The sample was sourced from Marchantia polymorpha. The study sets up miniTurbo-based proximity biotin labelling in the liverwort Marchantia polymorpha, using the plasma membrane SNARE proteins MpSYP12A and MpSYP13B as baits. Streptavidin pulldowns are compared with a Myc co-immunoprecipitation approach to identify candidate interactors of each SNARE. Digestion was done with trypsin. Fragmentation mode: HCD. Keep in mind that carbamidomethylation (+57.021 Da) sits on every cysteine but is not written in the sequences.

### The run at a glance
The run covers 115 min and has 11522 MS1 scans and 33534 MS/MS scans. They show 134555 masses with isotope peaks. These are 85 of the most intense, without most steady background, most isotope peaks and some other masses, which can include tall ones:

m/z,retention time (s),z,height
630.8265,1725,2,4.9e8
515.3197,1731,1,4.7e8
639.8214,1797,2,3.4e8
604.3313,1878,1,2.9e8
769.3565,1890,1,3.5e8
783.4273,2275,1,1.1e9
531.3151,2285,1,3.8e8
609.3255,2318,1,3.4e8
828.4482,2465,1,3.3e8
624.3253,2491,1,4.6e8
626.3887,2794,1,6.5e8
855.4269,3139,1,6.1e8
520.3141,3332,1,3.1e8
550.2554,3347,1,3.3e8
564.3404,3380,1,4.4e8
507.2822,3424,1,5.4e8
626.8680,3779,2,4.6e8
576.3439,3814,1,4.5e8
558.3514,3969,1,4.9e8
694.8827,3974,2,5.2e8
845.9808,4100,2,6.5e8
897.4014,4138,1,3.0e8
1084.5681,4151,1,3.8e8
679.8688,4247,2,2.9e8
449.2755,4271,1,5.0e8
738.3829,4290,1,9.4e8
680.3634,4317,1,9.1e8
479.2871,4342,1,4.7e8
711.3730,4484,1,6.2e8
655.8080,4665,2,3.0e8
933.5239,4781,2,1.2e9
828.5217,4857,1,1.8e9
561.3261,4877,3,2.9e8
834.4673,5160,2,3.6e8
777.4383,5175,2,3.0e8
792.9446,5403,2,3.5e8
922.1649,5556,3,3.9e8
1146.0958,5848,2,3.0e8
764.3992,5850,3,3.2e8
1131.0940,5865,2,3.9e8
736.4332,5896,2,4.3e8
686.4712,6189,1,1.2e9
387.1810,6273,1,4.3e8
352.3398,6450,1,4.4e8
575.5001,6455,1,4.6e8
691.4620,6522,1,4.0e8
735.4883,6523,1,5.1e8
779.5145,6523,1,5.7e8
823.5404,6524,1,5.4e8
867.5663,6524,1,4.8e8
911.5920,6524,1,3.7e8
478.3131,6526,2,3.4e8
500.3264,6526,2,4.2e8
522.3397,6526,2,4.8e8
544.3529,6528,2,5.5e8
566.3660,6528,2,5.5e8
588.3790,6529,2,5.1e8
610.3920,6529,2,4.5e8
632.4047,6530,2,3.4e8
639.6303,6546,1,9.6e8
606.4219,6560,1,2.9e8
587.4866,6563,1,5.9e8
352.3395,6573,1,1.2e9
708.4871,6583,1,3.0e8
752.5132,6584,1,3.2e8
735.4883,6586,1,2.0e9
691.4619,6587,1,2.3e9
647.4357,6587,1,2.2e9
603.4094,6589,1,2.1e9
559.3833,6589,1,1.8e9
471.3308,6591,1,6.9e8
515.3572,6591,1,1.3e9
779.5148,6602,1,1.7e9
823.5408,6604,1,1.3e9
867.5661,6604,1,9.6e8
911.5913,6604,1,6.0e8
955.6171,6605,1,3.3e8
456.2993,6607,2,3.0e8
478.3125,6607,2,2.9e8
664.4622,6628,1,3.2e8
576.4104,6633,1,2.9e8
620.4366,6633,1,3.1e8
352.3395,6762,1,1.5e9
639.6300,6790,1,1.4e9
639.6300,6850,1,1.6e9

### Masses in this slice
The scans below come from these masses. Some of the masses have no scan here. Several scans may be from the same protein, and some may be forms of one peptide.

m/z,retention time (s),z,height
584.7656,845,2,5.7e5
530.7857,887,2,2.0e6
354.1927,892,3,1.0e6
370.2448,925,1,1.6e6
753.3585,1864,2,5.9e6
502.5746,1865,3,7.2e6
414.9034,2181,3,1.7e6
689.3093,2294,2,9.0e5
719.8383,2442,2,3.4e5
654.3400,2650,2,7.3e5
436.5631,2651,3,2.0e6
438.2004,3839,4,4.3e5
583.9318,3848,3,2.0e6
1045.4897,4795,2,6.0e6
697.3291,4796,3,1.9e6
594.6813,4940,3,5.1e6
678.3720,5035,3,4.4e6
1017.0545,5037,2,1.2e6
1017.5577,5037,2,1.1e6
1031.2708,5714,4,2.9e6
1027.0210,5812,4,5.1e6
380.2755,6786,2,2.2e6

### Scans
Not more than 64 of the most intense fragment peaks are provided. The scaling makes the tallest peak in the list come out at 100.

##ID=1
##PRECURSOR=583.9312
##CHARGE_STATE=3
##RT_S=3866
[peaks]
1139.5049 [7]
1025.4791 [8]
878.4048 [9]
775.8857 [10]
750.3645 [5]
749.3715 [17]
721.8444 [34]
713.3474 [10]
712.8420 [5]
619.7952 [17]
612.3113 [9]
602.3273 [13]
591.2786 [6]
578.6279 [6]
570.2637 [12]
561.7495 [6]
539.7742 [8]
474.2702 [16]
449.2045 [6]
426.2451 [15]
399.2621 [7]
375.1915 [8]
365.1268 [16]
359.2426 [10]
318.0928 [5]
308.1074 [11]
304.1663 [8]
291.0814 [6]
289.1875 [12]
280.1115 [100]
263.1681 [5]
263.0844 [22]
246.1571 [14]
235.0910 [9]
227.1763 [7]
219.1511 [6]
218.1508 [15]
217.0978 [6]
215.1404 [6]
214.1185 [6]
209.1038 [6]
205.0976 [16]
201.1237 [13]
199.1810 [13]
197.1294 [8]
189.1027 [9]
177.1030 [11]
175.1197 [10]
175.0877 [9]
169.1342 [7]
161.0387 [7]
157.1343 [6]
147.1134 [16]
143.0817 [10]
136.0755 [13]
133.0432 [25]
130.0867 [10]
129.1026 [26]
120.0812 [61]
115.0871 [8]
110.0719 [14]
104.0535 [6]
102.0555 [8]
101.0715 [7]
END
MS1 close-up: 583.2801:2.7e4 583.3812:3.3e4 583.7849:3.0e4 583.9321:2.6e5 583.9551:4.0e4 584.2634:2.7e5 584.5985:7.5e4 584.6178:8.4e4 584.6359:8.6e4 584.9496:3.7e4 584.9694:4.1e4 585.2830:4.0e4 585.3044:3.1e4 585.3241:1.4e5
Call: CFGFVNFEHADHAAK
Confidence: almost certain, 99%
Other candidates: nothing close
From: Polyadenylate-binding protein (Mp_7g18970, A0AAF6C198)
Fragment matches:
Imm-E	102.0555
Imm-H	110.0719
int(AA-28)	115.0871
Imm-F	120.0812
y1-18	129.1026
y1-17	130.0867
a1	133.0432
int(AA)	143.0817
y1	147.1134
int(FG-28)	177.1030
y2-17	201.1237
int(FG)	205.0976
int(HA)	209.1038
int(VN)	214.1185
y2	218.1508
a2	280.1115
y3	289.1875
int(GFV)	304.1663
b2	308.1074
b3	365.1268
y7^2+	375.1915
y4	426.2451
y10-17^2+	561.7495
y10^2+	570.2637
y6	612.3113
y11^2+	619.7952
y13-18^2+	712.8420
y13^2+	721.8444
y7	749.3715
y8	878.4048
y9	1025.4791
y10	1139.5049

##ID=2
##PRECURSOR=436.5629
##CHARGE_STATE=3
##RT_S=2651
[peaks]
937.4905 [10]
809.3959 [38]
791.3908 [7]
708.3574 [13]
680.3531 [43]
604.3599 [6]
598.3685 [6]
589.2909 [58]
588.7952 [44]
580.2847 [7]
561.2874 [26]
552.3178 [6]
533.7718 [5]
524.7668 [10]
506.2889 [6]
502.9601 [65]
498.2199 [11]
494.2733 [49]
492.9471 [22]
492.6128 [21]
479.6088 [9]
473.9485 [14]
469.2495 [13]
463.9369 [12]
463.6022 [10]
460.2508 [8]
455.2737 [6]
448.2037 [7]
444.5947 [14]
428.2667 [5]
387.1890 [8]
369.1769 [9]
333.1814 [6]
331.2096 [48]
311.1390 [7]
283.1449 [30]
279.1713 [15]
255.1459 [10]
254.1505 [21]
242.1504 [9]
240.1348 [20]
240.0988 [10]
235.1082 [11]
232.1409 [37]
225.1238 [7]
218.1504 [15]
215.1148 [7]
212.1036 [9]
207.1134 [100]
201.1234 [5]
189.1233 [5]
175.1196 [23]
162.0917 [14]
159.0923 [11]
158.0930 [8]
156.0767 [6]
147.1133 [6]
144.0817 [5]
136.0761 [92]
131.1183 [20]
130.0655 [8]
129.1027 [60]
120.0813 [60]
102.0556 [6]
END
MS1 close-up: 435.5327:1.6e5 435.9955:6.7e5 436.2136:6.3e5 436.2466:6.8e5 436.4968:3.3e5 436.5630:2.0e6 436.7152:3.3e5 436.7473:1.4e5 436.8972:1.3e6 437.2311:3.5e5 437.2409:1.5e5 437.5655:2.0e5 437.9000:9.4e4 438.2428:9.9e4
Call: IQEKEWYVGR
Confidence: almost certain, 99%
Other candidates: nothing close
From: Polyadenylate-binding protein (Mp_7g18970, A0AAF6C198)
Fragment matches:
Imm-E	102.0556
Imm-Y	136.0761
y1-17	158.0930
Imm-W	159.0923
y1	175.1196
y2-17	215.1148
b2-17	225.1238
y2	232.1409
b2	242.1504
y3	331.2096
int(EKE-18)	369.1769
int(EKE)	387.1890
y7^2+	469.2495
y4	494.2733
y8-18^2+	524.7668
y8^2+	533.7718
y9-18^2+	588.7952
y9-17^2+	589.2909
y5	680.3531
y6-18	791.3908
y6	809.3959
y7	937.4905

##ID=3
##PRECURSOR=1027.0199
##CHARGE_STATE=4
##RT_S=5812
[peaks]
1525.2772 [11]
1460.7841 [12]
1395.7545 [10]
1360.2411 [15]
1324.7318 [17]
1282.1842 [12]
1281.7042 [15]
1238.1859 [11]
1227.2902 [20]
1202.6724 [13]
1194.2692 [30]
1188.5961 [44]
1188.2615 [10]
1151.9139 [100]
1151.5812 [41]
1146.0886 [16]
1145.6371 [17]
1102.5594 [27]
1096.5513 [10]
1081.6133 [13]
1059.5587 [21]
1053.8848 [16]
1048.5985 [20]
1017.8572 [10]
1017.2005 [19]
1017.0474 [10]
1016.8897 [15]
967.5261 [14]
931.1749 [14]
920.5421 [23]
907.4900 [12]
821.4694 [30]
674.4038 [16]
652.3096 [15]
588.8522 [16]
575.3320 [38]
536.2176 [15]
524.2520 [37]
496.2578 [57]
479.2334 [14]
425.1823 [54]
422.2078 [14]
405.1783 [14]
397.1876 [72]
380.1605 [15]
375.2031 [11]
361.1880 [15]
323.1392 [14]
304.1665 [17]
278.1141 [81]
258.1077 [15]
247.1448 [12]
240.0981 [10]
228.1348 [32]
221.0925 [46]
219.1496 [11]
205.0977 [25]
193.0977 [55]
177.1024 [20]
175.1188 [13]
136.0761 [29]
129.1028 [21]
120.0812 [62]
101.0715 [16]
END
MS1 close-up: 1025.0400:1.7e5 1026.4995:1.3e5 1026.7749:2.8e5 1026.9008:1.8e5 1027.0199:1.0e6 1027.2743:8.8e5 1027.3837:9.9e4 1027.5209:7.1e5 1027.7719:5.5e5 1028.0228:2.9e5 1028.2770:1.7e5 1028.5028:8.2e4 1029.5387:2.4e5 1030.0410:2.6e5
Call: GYGFVQFEQEEAASSAIEKVNGMLLNDKQVFVGPFVR with an M+1 precursor
Confidence: highly likely, 95%
Other candidates: nothing close
From: Polyadenylate-binding protein (Mp_7g18970, A0AAF6C198)
Fragment matches:
Imm-Q	101.0715
Imm-F	120.0812
Imm-Y	136.0761
y1	175.1188
int(GF-28)	177.1024
a2	193.0977
int(GF)	205.0977
int(FV-28)	219.1496
b2	221.0925
int(VQ)	228.1348
int(EQ-18)	240.0981
int(FV)	247.1448
int(EQ)	258.1077
b3	278.1141
int(GFV)	304.1665
int(FVQ)	375.2031
a4	397.1876
int(QFE)	405.1783
b4	425.1823
a5	496.2578
b5	524.2520
y5	575.3320
y10^2+	588.8522
b6	652.3096
y6	674.4038
y7	821.4694
y8	920.5421
y17^2+	967.5261
y18^2+	1017.0474
y9	1048.5985
y29^3+	1059.5587
y30^3+	1102.5594
y20^2+	1145.6371
y31^3+	1151.5812
y31^3+ isotope	1151.9139
y32^3+	1194.2692
y33^3+	1227.2902
y24^2+	1324.7318
y25^2+	1360.2411
y26^2+	1395.7545

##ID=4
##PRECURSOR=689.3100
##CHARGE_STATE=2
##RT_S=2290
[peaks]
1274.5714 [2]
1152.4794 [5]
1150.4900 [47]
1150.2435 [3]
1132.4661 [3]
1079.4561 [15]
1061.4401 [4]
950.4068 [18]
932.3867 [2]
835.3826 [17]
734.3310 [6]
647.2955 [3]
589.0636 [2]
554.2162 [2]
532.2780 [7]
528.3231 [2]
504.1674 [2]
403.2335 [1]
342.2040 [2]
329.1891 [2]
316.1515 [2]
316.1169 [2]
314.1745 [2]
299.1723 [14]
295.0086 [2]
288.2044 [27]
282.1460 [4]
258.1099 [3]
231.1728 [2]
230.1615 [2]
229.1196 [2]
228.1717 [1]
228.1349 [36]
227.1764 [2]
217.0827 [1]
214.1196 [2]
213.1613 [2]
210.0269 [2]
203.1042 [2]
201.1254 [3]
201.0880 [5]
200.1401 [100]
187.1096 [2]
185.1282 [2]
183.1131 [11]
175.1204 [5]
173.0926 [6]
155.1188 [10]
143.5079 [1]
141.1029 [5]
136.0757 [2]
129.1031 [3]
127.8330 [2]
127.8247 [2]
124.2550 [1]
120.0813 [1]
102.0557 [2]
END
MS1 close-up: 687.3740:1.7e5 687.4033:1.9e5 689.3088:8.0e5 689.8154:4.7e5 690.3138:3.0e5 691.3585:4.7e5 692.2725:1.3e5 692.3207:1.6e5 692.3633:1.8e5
Call: NIAEDTSDEDLR
Confidence: almost certain, 99%
Other candidates: nothing close
From: Polyadenylate-binding protein (Mp_7g18970, A0AAF6C198)
Fragment matches:
Imm-E	102.0557
int(AE-28)	173.0926
y1	175.1204
int(IA)	185.1282
a2	200.1401
int(AE)	201.0880
int(DL-28)	201.1254
int(DT)	217.0827
b2	228.1349
int(DL)	229.1196
b3-17	282.1460
y2	288.2044
b3	299.1723
int(IAE)	314.1745
int(AED)	316.1169
y3	403.2335
y4	532.2780
y5	647.2955
y6	734.3310
y7	835.3826
y8-18	932.3867
y8	950.4068
y9-18	1061.4401
y9	1079.4561
y10-18	1132.4661
y10	1150.4900

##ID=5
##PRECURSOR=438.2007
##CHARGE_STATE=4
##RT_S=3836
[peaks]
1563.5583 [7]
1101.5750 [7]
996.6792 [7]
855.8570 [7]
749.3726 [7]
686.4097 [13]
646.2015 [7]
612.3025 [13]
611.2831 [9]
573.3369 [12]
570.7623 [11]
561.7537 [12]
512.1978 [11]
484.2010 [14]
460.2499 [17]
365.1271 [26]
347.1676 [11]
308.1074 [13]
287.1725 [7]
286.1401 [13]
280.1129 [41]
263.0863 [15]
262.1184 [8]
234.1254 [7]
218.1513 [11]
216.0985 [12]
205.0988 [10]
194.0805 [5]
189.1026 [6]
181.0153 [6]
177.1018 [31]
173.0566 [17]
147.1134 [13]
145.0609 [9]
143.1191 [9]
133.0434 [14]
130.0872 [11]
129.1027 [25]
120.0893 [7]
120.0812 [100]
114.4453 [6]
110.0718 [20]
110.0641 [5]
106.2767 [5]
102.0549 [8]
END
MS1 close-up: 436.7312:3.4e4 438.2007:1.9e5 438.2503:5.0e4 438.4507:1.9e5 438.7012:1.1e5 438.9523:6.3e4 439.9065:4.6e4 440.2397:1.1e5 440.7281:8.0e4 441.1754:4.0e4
The same neutral mass as scan 1, at another charge. Recurring here: scan 1's b2, b3, y1, y2 and y7.
Call: CFGFVNFEHADHAAK
Confidence: almost certain, 99%
Other candidates: nothing close
From: Polyadenylate-binding protein (Mp_7g18970, A0AAF6C198)
Fragment matches:
Imm-E	102.0549
Imm-H	110.0718
Imm-F	120.0812
y1-18	129.1027
y1-17	130.0872
a1	133.0434
y1	147.1134
int(FG-28)	177.1018
int(FG)	205.0988
y2	218.1513
int(NF-28)	234.1254
int(NF)	262.1184
a2	280.1129
b2	308.1074
b3	365.1271
a4	484.2010
b4	512.1978
y10-17^2+	561.7537
y11-17^2+	611.2831
y7	749.3726

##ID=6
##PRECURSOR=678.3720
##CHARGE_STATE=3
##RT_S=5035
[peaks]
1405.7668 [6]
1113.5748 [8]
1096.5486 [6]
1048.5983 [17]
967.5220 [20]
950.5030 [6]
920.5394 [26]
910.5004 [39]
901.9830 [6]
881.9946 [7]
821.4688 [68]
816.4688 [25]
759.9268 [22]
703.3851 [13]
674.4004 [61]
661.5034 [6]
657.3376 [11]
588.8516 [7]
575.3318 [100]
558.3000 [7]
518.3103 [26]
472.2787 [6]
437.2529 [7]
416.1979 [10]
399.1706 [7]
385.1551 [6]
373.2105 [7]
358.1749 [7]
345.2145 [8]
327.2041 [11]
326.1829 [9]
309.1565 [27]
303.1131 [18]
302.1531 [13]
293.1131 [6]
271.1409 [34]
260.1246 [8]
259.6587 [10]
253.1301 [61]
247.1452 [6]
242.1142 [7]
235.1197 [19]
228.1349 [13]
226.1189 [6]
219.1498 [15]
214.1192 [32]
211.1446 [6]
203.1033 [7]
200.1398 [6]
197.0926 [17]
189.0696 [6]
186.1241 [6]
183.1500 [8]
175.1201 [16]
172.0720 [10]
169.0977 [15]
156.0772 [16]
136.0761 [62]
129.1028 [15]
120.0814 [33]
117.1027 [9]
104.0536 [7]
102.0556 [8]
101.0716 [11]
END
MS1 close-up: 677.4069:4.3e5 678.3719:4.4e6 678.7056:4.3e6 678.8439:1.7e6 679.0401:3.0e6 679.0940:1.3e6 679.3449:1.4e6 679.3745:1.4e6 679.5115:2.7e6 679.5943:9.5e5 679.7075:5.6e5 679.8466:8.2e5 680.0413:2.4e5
Call: VNGMLLNDKQVFVGPFVR
Confidence: almost certain, 99%
Other candidates: nothing close
From: Polyadenylate-binding protein (Mp_7g18970, A0AAF6C198)
Fragment matches:
Imm-Q	101.0716
Imm-M	104.0536
Imm-F	120.0814
int(NG)	172.0720
y1	175.1201
a2	186.1241
int(GM)	189.0696
b2-17	197.0926
int(LN-28)	200.1398
b2	214.1192
int(VF-28)	219.1498
int(LN)	228.1349
int(VF)	247.1452
b3-18	253.1301
y4^2+	259.6587
b3	271.1409
int(GML)	302.1531
int(NGM)	303.1131
int(NDK)	358.1749
b4-17	385.1551
int(NGML)	416.1979
y4	518.3103
y5-17	558.3000
y5	575.3318
y10^2+	588.8516
y6	674.4004
y12^2+	703.3851
y13^2+	759.9268
y14^2+	816.4688
y7	821.4688
y15^2+	881.9946
y16-17^2+	901.9830
y16^2+	910.5004
y8	920.5394
y17^2+	967.5220
y9	1048.5983
b10-17	1096.5486
b10	1113.5748
y12	1405.7668

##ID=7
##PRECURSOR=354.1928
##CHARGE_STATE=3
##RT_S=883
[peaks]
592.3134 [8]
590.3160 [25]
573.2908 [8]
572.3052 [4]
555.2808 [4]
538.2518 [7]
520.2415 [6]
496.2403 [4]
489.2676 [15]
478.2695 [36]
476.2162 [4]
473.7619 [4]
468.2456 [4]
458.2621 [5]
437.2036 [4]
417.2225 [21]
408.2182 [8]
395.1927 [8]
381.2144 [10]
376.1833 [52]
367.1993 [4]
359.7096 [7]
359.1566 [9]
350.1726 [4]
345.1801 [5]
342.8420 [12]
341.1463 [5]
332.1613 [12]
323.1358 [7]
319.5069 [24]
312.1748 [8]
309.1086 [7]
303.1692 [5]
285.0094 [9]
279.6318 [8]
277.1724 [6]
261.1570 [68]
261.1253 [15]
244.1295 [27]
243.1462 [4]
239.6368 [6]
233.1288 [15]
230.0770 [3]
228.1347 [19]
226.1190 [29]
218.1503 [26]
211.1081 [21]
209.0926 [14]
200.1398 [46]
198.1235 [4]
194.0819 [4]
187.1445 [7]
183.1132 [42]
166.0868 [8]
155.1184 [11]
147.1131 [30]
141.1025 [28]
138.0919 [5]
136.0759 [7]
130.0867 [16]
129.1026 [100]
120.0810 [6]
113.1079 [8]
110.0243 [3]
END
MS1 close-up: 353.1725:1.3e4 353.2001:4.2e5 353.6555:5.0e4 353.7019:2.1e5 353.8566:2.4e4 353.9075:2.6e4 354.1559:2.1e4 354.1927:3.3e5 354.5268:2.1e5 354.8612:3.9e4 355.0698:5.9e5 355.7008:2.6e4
Call: NLDKTIDNK
Confidence: almost certain, 99%
Other candidates: nothing close
From: Polyadenylate-binding protein (Mp_7g18970, A0AAF6C198)
Fragment matches:
y1-18	129.1026
y1-17	130.0867
y1	147.1131
a2	200.1398
b2-17	211.1081
b2	228.1347
int(DN)	230.0770
y2-18	243.1462
y2-17	244.1295
y2	261.1570
int(DKT)	345.1801
y3-17	359.1566
y6^2+	359.7096
y3	376.1833
y7-18^2+	408.2182
y7^2+	417.2225
int(LDKT)	458.2621
y8^2+	473.7619
y4	489.2676
b5-17	555.2808
b5	572.3052
y5-17	573.2908
y5	590.3160

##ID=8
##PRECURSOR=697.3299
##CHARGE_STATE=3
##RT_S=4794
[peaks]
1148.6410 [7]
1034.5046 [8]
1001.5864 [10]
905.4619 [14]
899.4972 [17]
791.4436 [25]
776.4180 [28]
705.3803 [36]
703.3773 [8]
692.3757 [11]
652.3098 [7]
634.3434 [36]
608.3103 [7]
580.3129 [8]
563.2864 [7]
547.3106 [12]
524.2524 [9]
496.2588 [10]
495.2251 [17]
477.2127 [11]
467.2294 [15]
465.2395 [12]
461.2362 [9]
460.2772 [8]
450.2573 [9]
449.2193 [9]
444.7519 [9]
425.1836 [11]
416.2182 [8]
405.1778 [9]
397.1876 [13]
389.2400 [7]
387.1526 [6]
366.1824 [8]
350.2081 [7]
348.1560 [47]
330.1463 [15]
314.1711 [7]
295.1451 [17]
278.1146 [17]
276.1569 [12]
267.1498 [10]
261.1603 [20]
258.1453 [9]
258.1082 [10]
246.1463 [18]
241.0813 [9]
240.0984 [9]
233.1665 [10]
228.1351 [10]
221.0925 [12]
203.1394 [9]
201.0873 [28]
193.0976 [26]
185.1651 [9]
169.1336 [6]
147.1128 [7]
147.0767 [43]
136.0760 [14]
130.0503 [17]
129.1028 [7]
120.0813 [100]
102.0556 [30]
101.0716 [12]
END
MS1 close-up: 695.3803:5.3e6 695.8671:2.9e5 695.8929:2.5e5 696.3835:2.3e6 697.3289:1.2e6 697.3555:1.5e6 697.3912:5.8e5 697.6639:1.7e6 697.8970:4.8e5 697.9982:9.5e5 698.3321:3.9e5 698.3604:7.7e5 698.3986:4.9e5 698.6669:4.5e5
Call: GYGFVQFEQEEAASSAIEK
Confidence: almost certain, 99%
Other candidates: nothing close
From: Polyadenylate-binding protein (Mp_7g18970, A0AAF6C198)
Fragment matches:
Imm-Q	101.0716
Imm-E	102.0556
Imm-F	120.0813
y1-18	129.1028
Imm-Y	136.0760
y1	147.1128
a2	193.0976
b2	221.0925
y2-18	258.1453
y2	276.1569
b3	278.1146
int(AIE)	314.1711
int(EQE)	387.1526
y3	389.2400
a4	397.1876
int(QFE)	405.1778
b4	425.1836
y4	460.2772
int(YGFV)	467.2294
a5	496.2588
b5	524.2524
y5	547.3106
y6	634.3434
b6	652.3098
y7	705.3803
y8	776.4180
y9	905.4619
y10	1034.5046

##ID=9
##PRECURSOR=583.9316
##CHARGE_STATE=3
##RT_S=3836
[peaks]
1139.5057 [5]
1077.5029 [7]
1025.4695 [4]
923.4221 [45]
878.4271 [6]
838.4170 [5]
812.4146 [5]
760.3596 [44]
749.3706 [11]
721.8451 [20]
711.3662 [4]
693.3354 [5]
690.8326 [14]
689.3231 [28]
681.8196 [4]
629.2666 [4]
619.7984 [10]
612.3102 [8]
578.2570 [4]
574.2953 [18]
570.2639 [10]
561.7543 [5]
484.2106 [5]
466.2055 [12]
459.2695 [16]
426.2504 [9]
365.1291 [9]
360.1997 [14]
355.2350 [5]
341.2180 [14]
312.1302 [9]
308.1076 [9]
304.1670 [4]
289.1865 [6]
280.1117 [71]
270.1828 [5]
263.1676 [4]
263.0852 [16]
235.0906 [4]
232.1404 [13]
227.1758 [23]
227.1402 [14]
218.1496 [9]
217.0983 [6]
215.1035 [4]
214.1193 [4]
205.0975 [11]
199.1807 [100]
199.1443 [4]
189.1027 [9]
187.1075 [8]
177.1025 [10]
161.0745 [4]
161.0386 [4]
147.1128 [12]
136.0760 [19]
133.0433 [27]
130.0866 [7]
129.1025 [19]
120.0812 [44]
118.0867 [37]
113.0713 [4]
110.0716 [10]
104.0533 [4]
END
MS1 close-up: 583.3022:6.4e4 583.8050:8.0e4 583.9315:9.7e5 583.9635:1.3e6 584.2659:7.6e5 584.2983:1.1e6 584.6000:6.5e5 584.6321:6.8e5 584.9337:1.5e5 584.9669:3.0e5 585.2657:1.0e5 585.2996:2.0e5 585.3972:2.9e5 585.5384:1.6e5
The same neutral mass as scan 5, at another charge and at about the same time. Shared peaks include scan 5's b2, b3, y1, y2 and y7.
Call: CFGFVNFEHADHAAK
Confidence: almost certain, 99%
Other candidates: nothing close
From: Polyadenylate-binding protein (Mp_7g18970, A0AAF6C198)
Fragment matches:
Imm-H	110.0716
Imm-F	120.0812
y1-18	129.1025
y1-17	130.0866
a1	133.0433
y1	147.1128
y2	218.1496
a2	280.1117
y3	289.1865
int(GFV)	304.1670
b2	308.1076
b3	365.1291
y4	426.2504
y10-17^2+	561.7543
y10^2+	570.2639
prec-17^3+	578.2570
y6	612.3102
y11^2+	619.7984
y12^2+	693.3354
y13^2+	721.8451
y7	749.3706
y9	1025.4695
y10	1139.5057

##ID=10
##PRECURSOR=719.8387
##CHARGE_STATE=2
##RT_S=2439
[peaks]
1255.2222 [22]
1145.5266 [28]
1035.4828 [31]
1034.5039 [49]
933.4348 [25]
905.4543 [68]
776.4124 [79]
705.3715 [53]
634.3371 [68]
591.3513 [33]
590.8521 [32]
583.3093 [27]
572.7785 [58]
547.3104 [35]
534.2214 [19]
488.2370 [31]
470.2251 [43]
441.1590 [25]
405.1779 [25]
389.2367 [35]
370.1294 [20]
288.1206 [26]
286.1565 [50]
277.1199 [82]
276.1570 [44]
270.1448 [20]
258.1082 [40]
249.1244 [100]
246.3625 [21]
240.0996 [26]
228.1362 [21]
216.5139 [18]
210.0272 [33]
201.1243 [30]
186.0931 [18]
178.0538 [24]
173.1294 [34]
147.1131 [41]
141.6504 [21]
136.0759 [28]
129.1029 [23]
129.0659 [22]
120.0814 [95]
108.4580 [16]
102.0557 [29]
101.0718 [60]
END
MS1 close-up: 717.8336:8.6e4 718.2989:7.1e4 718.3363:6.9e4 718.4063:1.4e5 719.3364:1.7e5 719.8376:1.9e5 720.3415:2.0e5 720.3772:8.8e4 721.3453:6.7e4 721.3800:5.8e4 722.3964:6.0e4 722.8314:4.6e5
Against scan 8, this peptide measures about 651.31 Da lighter. Recurring here: that scan's y2, y3, y5, y6, y7, y8, y9 and y10.
Call: FEQEEAASSAIEK
Confidence: almost certain, 99%
Other candidates: nothing close
From: Polyadenylate-binding protein (Mp_7g18970, A0AAF6C198)
Fragment matches:
Imm-Q	101.0718
Imm-E	102.0557
Imm-F	120.0814
y1-18	129.1029
y1	147.1131
int(EQ-18)	240.0996
a2	249.1244
int(EQ)	258.1082
y2	276.1570
b2	277.1199
y3	389.2367
b3	405.1779
b4	534.2214
y5	547.3104
y11-18^2+	572.7785
y6	634.3371
y7	705.3715
y8	776.4124
y9	905.4543
y10	1034.5039
b11-18	1145.5266

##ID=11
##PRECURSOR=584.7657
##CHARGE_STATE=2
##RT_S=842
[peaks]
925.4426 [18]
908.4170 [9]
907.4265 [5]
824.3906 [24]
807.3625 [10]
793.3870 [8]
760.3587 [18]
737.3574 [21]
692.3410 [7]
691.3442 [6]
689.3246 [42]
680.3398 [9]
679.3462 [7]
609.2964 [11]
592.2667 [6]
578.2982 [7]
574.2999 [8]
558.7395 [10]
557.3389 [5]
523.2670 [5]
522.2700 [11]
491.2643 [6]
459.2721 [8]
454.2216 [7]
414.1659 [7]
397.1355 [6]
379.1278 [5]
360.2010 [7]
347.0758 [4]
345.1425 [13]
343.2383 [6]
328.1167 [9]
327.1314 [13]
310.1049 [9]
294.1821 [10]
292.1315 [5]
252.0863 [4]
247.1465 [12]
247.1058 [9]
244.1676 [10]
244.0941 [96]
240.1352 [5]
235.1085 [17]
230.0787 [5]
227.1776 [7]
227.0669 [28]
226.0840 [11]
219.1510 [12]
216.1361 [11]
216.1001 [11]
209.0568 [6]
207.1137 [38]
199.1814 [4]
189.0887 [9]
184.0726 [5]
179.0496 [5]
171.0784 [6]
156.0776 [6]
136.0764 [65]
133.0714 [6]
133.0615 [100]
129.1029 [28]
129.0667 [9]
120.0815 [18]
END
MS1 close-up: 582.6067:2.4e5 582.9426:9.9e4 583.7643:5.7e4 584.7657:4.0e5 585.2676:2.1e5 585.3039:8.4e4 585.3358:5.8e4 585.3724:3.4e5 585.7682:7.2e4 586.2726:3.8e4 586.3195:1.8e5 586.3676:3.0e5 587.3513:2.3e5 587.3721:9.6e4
Call: DQTSGASKFNN
Confidence: almost certain, 99%
Other candidates: nothing close
From: Polyadenylate-binding protein (Mp_7g18970, A0AAF6C198)
Fragment matches:
Imm-F	120.0815
int(GA)	129.0667
y1	133.0615
int(TS-18)	171.0784
int(TS)	189.0887
a2	216.1001
int(SK)	216.1361
b2-18	226.0840
b2-17	227.0669
y2-17	230.0787
b2	244.0941
y2	247.1058
b3-18	327.1314
b3-17	328.1167
b3	345.1425
b4-18	414.1659
y9-18^2+	454.2216
y4	522.2700
y5	609.2964
y6	680.3398
y7	737.3574
y8-17	807.3625
y8	824.3906
y9-18	907.4265
y9-17	908.4170
y9	925.4426

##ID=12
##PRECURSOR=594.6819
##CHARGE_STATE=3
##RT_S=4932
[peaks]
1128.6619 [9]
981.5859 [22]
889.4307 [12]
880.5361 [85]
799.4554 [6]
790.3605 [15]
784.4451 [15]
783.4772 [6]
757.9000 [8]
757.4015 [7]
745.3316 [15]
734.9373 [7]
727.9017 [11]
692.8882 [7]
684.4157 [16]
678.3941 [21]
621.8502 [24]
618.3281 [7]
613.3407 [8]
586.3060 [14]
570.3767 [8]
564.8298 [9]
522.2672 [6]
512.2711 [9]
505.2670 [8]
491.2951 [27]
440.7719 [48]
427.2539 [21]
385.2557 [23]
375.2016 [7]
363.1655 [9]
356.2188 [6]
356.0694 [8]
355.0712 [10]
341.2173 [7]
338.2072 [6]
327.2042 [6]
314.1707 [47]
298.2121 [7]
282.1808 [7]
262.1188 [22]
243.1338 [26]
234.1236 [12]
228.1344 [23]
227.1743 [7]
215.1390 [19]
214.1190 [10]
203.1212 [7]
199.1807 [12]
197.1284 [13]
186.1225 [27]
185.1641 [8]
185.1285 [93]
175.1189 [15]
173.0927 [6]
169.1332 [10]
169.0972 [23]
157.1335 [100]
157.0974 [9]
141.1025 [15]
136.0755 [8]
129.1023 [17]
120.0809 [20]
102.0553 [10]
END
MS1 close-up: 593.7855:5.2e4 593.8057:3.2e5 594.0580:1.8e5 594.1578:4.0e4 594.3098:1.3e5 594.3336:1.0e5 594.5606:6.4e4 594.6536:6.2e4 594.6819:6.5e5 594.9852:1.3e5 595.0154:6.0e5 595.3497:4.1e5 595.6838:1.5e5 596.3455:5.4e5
Call: ALELLNFTPVNGKPIR
Confidence: almost certain, 99%
Other candidates: nothing close
From: Polyadenylate-binding protein (Mp_7g18970, A0AAF6C198)
Fragment matches:
Imm-E	102.0553
Imm-F	120.0809
a2	157.1335
int(PV-28)	169.1332
y1	175.1189
b2	185.1285
int(GK)	186.1225
int(PV)	197.1284
int(LL-28)	199.1807
int(VN)	214.1190
int(LE-28)	215.1390
int(LL)	227.1743
int(LN)	228.1344
int(NF-28)	234.1236
int(LE)	243.1338
int(NF)	262.1188
b3	314.1707
int(LEL-18)	338.2072
int(LLN)	341.2173
int(LEL)	356.2188
int(NFT)	363.1655
int(LNF)	375.2016
y3	385.2557
b4	427.2539
y8^2+	440.7719
y9^2+	491.2951
y10^2+	564.8298
y5	570.3767
y11-17^2+	613.3407
y11^2+	621.8502
y12^2+	678.3941
y6	684.4157
y13^2+	734.9373
y7	783.4772
y14^2+	799.4554
y8	880.5361
y9	981.5859
y10	1128.6619

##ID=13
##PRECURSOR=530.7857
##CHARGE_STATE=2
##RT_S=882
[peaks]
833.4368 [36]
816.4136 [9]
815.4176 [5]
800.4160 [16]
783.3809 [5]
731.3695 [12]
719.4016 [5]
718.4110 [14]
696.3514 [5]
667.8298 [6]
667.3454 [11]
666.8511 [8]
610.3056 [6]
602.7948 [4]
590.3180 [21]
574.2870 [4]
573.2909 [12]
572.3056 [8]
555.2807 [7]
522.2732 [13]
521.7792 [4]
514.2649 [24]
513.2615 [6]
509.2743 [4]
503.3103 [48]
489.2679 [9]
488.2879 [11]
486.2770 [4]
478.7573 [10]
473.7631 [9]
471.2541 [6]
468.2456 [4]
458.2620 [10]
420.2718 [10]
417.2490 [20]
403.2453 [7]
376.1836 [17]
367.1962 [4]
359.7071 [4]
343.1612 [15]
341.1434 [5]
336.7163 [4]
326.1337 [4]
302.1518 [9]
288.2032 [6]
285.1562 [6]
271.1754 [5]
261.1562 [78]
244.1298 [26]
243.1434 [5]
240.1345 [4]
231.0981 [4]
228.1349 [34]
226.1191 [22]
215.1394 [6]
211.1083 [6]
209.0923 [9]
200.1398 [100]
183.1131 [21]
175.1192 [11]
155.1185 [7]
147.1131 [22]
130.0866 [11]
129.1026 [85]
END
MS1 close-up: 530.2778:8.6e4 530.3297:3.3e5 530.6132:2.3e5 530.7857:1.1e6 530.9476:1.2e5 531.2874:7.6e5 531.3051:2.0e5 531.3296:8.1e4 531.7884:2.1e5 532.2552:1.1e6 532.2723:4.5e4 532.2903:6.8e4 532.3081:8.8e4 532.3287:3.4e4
The same neutral mass as scan 7, at another charge and at about the same time. Shared peaks include that scan's b5, y1, y2, y3, y4, y5, y6^2+ and y8^2+.
Call: NLDKTIDNK
Confidence: almost certain, 99%
Other candidates: nothing close
From: Polyadenylate-binding protein (Mp_7g18970, A0AAF6C198)
Fragment matches:
y1-18	129.1026
y1-17	130.0866
y1	147.1131
a2	200.1398
b2-17	211.1083
int(TI)	215.1394
b2	228.1349
y2-18	243.1434
y2-17	244.1298
y2	261.1562
b3-17	326.1337
b3	343.1612
y6^2+	359.7071
y3	376.1836
int(LDKT)	458.2620
b4	471.2541
y8^2+	473.7631
y4	489.2679
prec-18^2+	521.7792
prec-17^2+	522.2732
b5-17	555.2807
b5	572.3056
y5-17	573.2909
y5	590.3180
y6	718.4110
b7	800.4160
y7-17	816.4136
y7	833.4368

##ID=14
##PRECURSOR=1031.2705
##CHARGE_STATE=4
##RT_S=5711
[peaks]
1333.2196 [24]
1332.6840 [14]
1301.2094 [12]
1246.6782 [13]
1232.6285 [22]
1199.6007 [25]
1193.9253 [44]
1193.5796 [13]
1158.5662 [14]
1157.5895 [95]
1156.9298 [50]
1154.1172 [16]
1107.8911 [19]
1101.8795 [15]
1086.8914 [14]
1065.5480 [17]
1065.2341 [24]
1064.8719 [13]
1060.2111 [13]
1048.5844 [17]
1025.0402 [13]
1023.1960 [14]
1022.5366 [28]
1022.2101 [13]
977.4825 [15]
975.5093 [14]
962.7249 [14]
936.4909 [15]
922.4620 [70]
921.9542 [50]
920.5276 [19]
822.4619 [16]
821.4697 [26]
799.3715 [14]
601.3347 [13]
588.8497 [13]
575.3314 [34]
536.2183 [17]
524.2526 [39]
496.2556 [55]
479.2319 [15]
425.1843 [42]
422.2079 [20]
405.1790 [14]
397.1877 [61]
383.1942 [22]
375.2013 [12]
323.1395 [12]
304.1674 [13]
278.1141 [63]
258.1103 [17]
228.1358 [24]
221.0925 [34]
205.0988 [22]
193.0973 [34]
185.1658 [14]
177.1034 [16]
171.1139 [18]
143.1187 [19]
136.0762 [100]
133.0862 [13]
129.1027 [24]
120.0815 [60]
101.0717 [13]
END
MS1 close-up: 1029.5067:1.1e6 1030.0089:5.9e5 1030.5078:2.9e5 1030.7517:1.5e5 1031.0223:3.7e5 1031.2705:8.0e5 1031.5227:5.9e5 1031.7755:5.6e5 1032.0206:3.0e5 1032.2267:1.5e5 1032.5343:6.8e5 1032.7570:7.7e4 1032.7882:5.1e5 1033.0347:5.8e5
Call: GYGFVQFEQEEAASSAIEKVNGM(ox)LLNDKQVFVGPFVR with an M+2 precursor
Confidence: more likely than not, 80%
Other candidates: GYGFVQFEQEEAASSAIEKVN(deam)GM(ox)LLNDKQVFVGPFVR with an M+1 precursor (less likely, 5%)
A deamidated peptide is hard to tell from a heavier isotope of the unmodified one.
From: Polyadenylate-binding protein (Mp_7g18970, A0AAF6C198)
Fragment matches for the leading candidate:
Imm-Q	101.0717
Imm-F	120.0815
Imm-Y	136.0762
int(GF-28)	177.1034
a2	193.0973
int(GF)	205.0988
b2	221.0925
int(VQ)	228.1358
int(EQ)	258.1103
b3	278.1141
int(GFV)	304.1674
int(FVQ)	375.2013
a4	397.1877
int(QFE)	405.1790
b4	425.1843
a5	496.2556
b5	524.2526
y5	575.3314
y10^2+	588.8497
b7	799.3715
y7	821.4697
y8	920.5276
y17^2+	975.5093
y28^3+	1022.2101
y28^3+ isotope	1022.5366
y18^2+	1025.0402
y9	1048.5844
y29^3+	1064.8719
y30^3+	1107.8911
y31^3+	1156.9298
y32^3+	1199.6007
y33^3+	1232.6285

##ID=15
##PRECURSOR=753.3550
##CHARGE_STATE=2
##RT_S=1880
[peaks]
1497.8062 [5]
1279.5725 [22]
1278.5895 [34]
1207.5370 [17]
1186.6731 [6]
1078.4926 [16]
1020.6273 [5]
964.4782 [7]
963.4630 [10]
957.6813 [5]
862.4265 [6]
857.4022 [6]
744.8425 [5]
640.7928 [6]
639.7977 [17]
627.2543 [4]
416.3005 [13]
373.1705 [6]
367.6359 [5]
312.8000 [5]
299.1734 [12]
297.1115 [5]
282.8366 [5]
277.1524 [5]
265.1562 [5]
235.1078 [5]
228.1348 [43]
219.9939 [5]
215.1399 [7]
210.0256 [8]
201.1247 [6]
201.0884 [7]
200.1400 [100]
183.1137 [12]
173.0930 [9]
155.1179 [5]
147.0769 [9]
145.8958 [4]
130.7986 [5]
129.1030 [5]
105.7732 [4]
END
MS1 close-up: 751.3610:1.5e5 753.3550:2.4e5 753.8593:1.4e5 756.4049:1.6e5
Against scan 4, this peptide measures about 128.09 Da heavier. The peaks in common include scan 4's b2 and b3. Shifted by that mass: that scan's y2 to 416.3005 (y3 here), y6 to 862.4265 (y7 here), y7 to 963.4630 (y8 here), y8 to 1078.4926 (y9 here), y9 to 1207.5370 (y10 here).
Call: NIAEDTSDEDLRK
Confidence: almost certain, 99%
Other candidates: nothing close
From: Polyadenylate-binding protein (Mp_7g18970, A0AAF6C198)
Fragment matches:
y1-18	129.1030
int(AE-28)	173.0930
a2	200.1400
int(AE)	201.0884
b2	228.1348
b3	299.1734
y3	416.3005
b6-17	627.2543
y11^2+	639.7977
prec-17^2+	744.8425
y7	862.4265
y8	963.4630
y9	1078.4926
y10	1207.5370
y11	1278.5895

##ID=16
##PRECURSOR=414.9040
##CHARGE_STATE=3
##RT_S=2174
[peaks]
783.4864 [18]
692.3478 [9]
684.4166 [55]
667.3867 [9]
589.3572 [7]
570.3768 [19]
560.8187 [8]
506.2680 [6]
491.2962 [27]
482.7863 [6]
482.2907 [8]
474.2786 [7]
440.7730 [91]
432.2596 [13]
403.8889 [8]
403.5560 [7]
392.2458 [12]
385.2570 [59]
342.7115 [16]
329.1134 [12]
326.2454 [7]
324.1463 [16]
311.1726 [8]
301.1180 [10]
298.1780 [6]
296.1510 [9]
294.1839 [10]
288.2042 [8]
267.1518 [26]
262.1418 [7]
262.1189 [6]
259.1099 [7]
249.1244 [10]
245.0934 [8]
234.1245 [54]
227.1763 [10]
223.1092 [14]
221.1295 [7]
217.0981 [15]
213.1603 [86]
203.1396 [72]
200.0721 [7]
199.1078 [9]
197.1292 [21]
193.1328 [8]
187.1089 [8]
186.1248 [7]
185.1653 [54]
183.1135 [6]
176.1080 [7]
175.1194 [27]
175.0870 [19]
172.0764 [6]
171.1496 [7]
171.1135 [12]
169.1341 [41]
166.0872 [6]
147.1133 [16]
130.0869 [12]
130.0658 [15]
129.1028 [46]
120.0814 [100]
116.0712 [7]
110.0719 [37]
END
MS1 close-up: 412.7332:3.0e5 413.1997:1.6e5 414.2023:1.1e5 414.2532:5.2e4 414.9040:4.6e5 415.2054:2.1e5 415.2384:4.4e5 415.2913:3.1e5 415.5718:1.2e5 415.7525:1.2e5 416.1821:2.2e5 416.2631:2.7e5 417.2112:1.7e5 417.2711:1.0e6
Compared with scan 12, the neutral mass is about 539.33 Da lighter. The peaks in common include that scan's y1, y3, y5, y6, y7, y8^2+ and y9^2+.
Call: NFTPVNGKPIR
Confidence: almost certain, 99%
Other candidates: nothing close
From: Polyadenylate-binding protein (Mp_7g18970, A0AAF6C198)
Fragment matches:
Imm-F	120.0814
int(PV-28)	169.1341
int(TP-28)	171.1135
y1	175.1194
int(GK)	186.1248
y3^2+	193.1328
int(PV)	197.1292
int(TP)	199.1078
int(FT-28)	221.1295
a2	234.1245
b2-17	245.0934
int(FT)	249.1244
b2	262.1189
y2	288.2042
y8^3+	294.1839
int(TPV)	298.1780
int(PVN)	311.1726
y6^2+	342.7115
y3	385.2570
y7^2+	392.2458
y8-17^2+	432.2596
y8^2+	440.7730
y9-18^2+	482.2907
y9-17^2+	482.7863
y9^2+	491.2962
y5	570.3768
y6-17	667.3867
y6	684.4166
y7	783.4864

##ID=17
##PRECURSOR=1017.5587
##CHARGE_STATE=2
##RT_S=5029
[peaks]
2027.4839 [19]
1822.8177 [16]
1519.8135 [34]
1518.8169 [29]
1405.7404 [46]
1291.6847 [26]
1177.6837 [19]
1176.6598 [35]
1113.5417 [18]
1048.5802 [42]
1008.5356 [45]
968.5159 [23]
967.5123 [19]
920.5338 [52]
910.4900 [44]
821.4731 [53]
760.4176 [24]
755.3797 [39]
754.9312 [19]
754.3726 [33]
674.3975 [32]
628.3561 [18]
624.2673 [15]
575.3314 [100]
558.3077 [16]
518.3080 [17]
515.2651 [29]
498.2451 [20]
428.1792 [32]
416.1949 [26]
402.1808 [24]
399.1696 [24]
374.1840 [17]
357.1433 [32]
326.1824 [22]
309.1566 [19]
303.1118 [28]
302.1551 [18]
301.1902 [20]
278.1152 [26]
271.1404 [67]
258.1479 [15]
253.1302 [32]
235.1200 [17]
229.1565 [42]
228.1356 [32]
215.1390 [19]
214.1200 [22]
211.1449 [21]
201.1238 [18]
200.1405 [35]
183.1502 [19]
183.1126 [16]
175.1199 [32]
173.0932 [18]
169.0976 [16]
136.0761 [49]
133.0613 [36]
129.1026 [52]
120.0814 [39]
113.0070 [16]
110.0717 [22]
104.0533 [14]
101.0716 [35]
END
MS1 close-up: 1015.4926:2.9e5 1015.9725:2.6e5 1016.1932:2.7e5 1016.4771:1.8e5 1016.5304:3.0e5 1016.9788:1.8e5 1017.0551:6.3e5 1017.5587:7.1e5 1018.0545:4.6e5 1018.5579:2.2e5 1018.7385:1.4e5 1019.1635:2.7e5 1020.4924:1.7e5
Call: VNGMLLNDKQVFVGPFVR with an M+1 precursor
Confidence: almost certain, 99%
Other candidates: nothing close
From: Polyadenylate-binding protein (Mp_7g18970, A0AAF6C198)
Fragment matches:
Imm-Q	101.0716
Imm-M	104.0533
Imm-F	120.0814
y1	175.1199
int(LN-28)	200.1405
b2	214.1200
int(LN)	228.1356
b3-18	253.1302
b3	271.1404
int(GML)	302.1551
int(NGM)	303.1118
a4	374.1840
b4	402.1808
int(NGML)	416.1949
b5-17	498.2451
b5	515.2651
y4	518.3080
y5-17	558.3077
y5	575.3314
b6	628.3561
y6	674.3975
y7	821.4731
y16^2+	910.4900
y8	920.5338
y17^2+	967.5123
prec-17^2+	1008.5356
y9	1048.5802
y12	1405.7404
y13	1518.8169
y13 isotope	1519.8135

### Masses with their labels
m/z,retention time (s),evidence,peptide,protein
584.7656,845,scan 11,DQTSGASKFNN,Polyadenylate-binding protein (A0AAF6C198)
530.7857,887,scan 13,NLDKTIDNK,Polyadenylate-binding protein (A0AAF6C198)
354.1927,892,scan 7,NLDKTIDNK,Polyadenylate-binding protein (A0AAF6C198)
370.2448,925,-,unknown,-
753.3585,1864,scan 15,NIAEDTSDEDLRK,Polyadenylate-binding protein (A0AAF6C198)
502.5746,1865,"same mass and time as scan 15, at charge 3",NIAEDTSDEDLRK,Polyadenylate-binding protein (A0AAF6C198)
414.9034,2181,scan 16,NFTPVNGKPIR,Polyadenylate-binding protein (A0AAF6C198)
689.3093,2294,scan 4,NIAEDTSDEDLR,Polyadenylate-binding protein (A0AAF6C198)
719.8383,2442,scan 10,FEQEEAASSAIEK,Polyadenylate-binding protein (A0AAF6C198)
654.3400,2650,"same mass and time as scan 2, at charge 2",IQEKEWYVGR,Polyadenylate-binding protein (A0AAF6C198)
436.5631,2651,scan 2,IQEKEWYVGR,Polyadenylate-binding protein (A0AAF6C198)
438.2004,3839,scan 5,CFGFVNFEHADHAAK,Polyadenylate-binding protein (A0AAF6C198)
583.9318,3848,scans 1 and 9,CFGFVNFEHADHAAK,Polyadenylate-binding protein (A0AAF6C198)
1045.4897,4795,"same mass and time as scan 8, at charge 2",GYGFVQFEQEEAASSAIEK,Polyadenylate-binding protein (A0AAF6C198)
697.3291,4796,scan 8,GYGFVQFEQEEAASSAIEK,Polyadenylate-binding protein (A0AAF6C198)
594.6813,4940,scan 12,ALELLNFTPVNGKPIR,Polyadenylate-binding protein (A0AAF6C198)
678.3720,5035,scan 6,VNGMLLNDKQVFVGPFVR,Polyadenylate-binding protein (A0AAF6C198)
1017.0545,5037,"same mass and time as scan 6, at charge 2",VNGMLLNDKQVFVGPFVR,Polyadenylate-binding protein (A0AAF6C198)
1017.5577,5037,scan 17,VNGMLLNDKQVFVGPFVR with an M+1 precursor,Polyadenylate-binding protein (A0AAF6C198)
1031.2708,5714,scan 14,GYGFVQFEQEEAASSAIEKVNGM(ox)LLNDKQVFVGPFVR with an M+2 precursor (uncertain),Polyadenylate-binding protein (A0AAF6C198)
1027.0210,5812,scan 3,GYGFVQFEQEEAASSAIEKVNGMLLNDKQVFVGPFVR with an M+1 precursor,Polyadenylate-binding protein (A0AAF6C198)
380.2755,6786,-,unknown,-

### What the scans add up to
- Scans 1, 2, 3, 4, 5, 6, 7, 8, 9, 10, 11, 12, 13, 14, 15, 16 and 17: 12 peptides of Polyadenylate-binding protein (Mp_7g18970, A0AAF6C198). These scans cover residues 84-99, 121-129, 156-192, 197-207, 212-224, 247-261 and 271-280 of its 671 residues.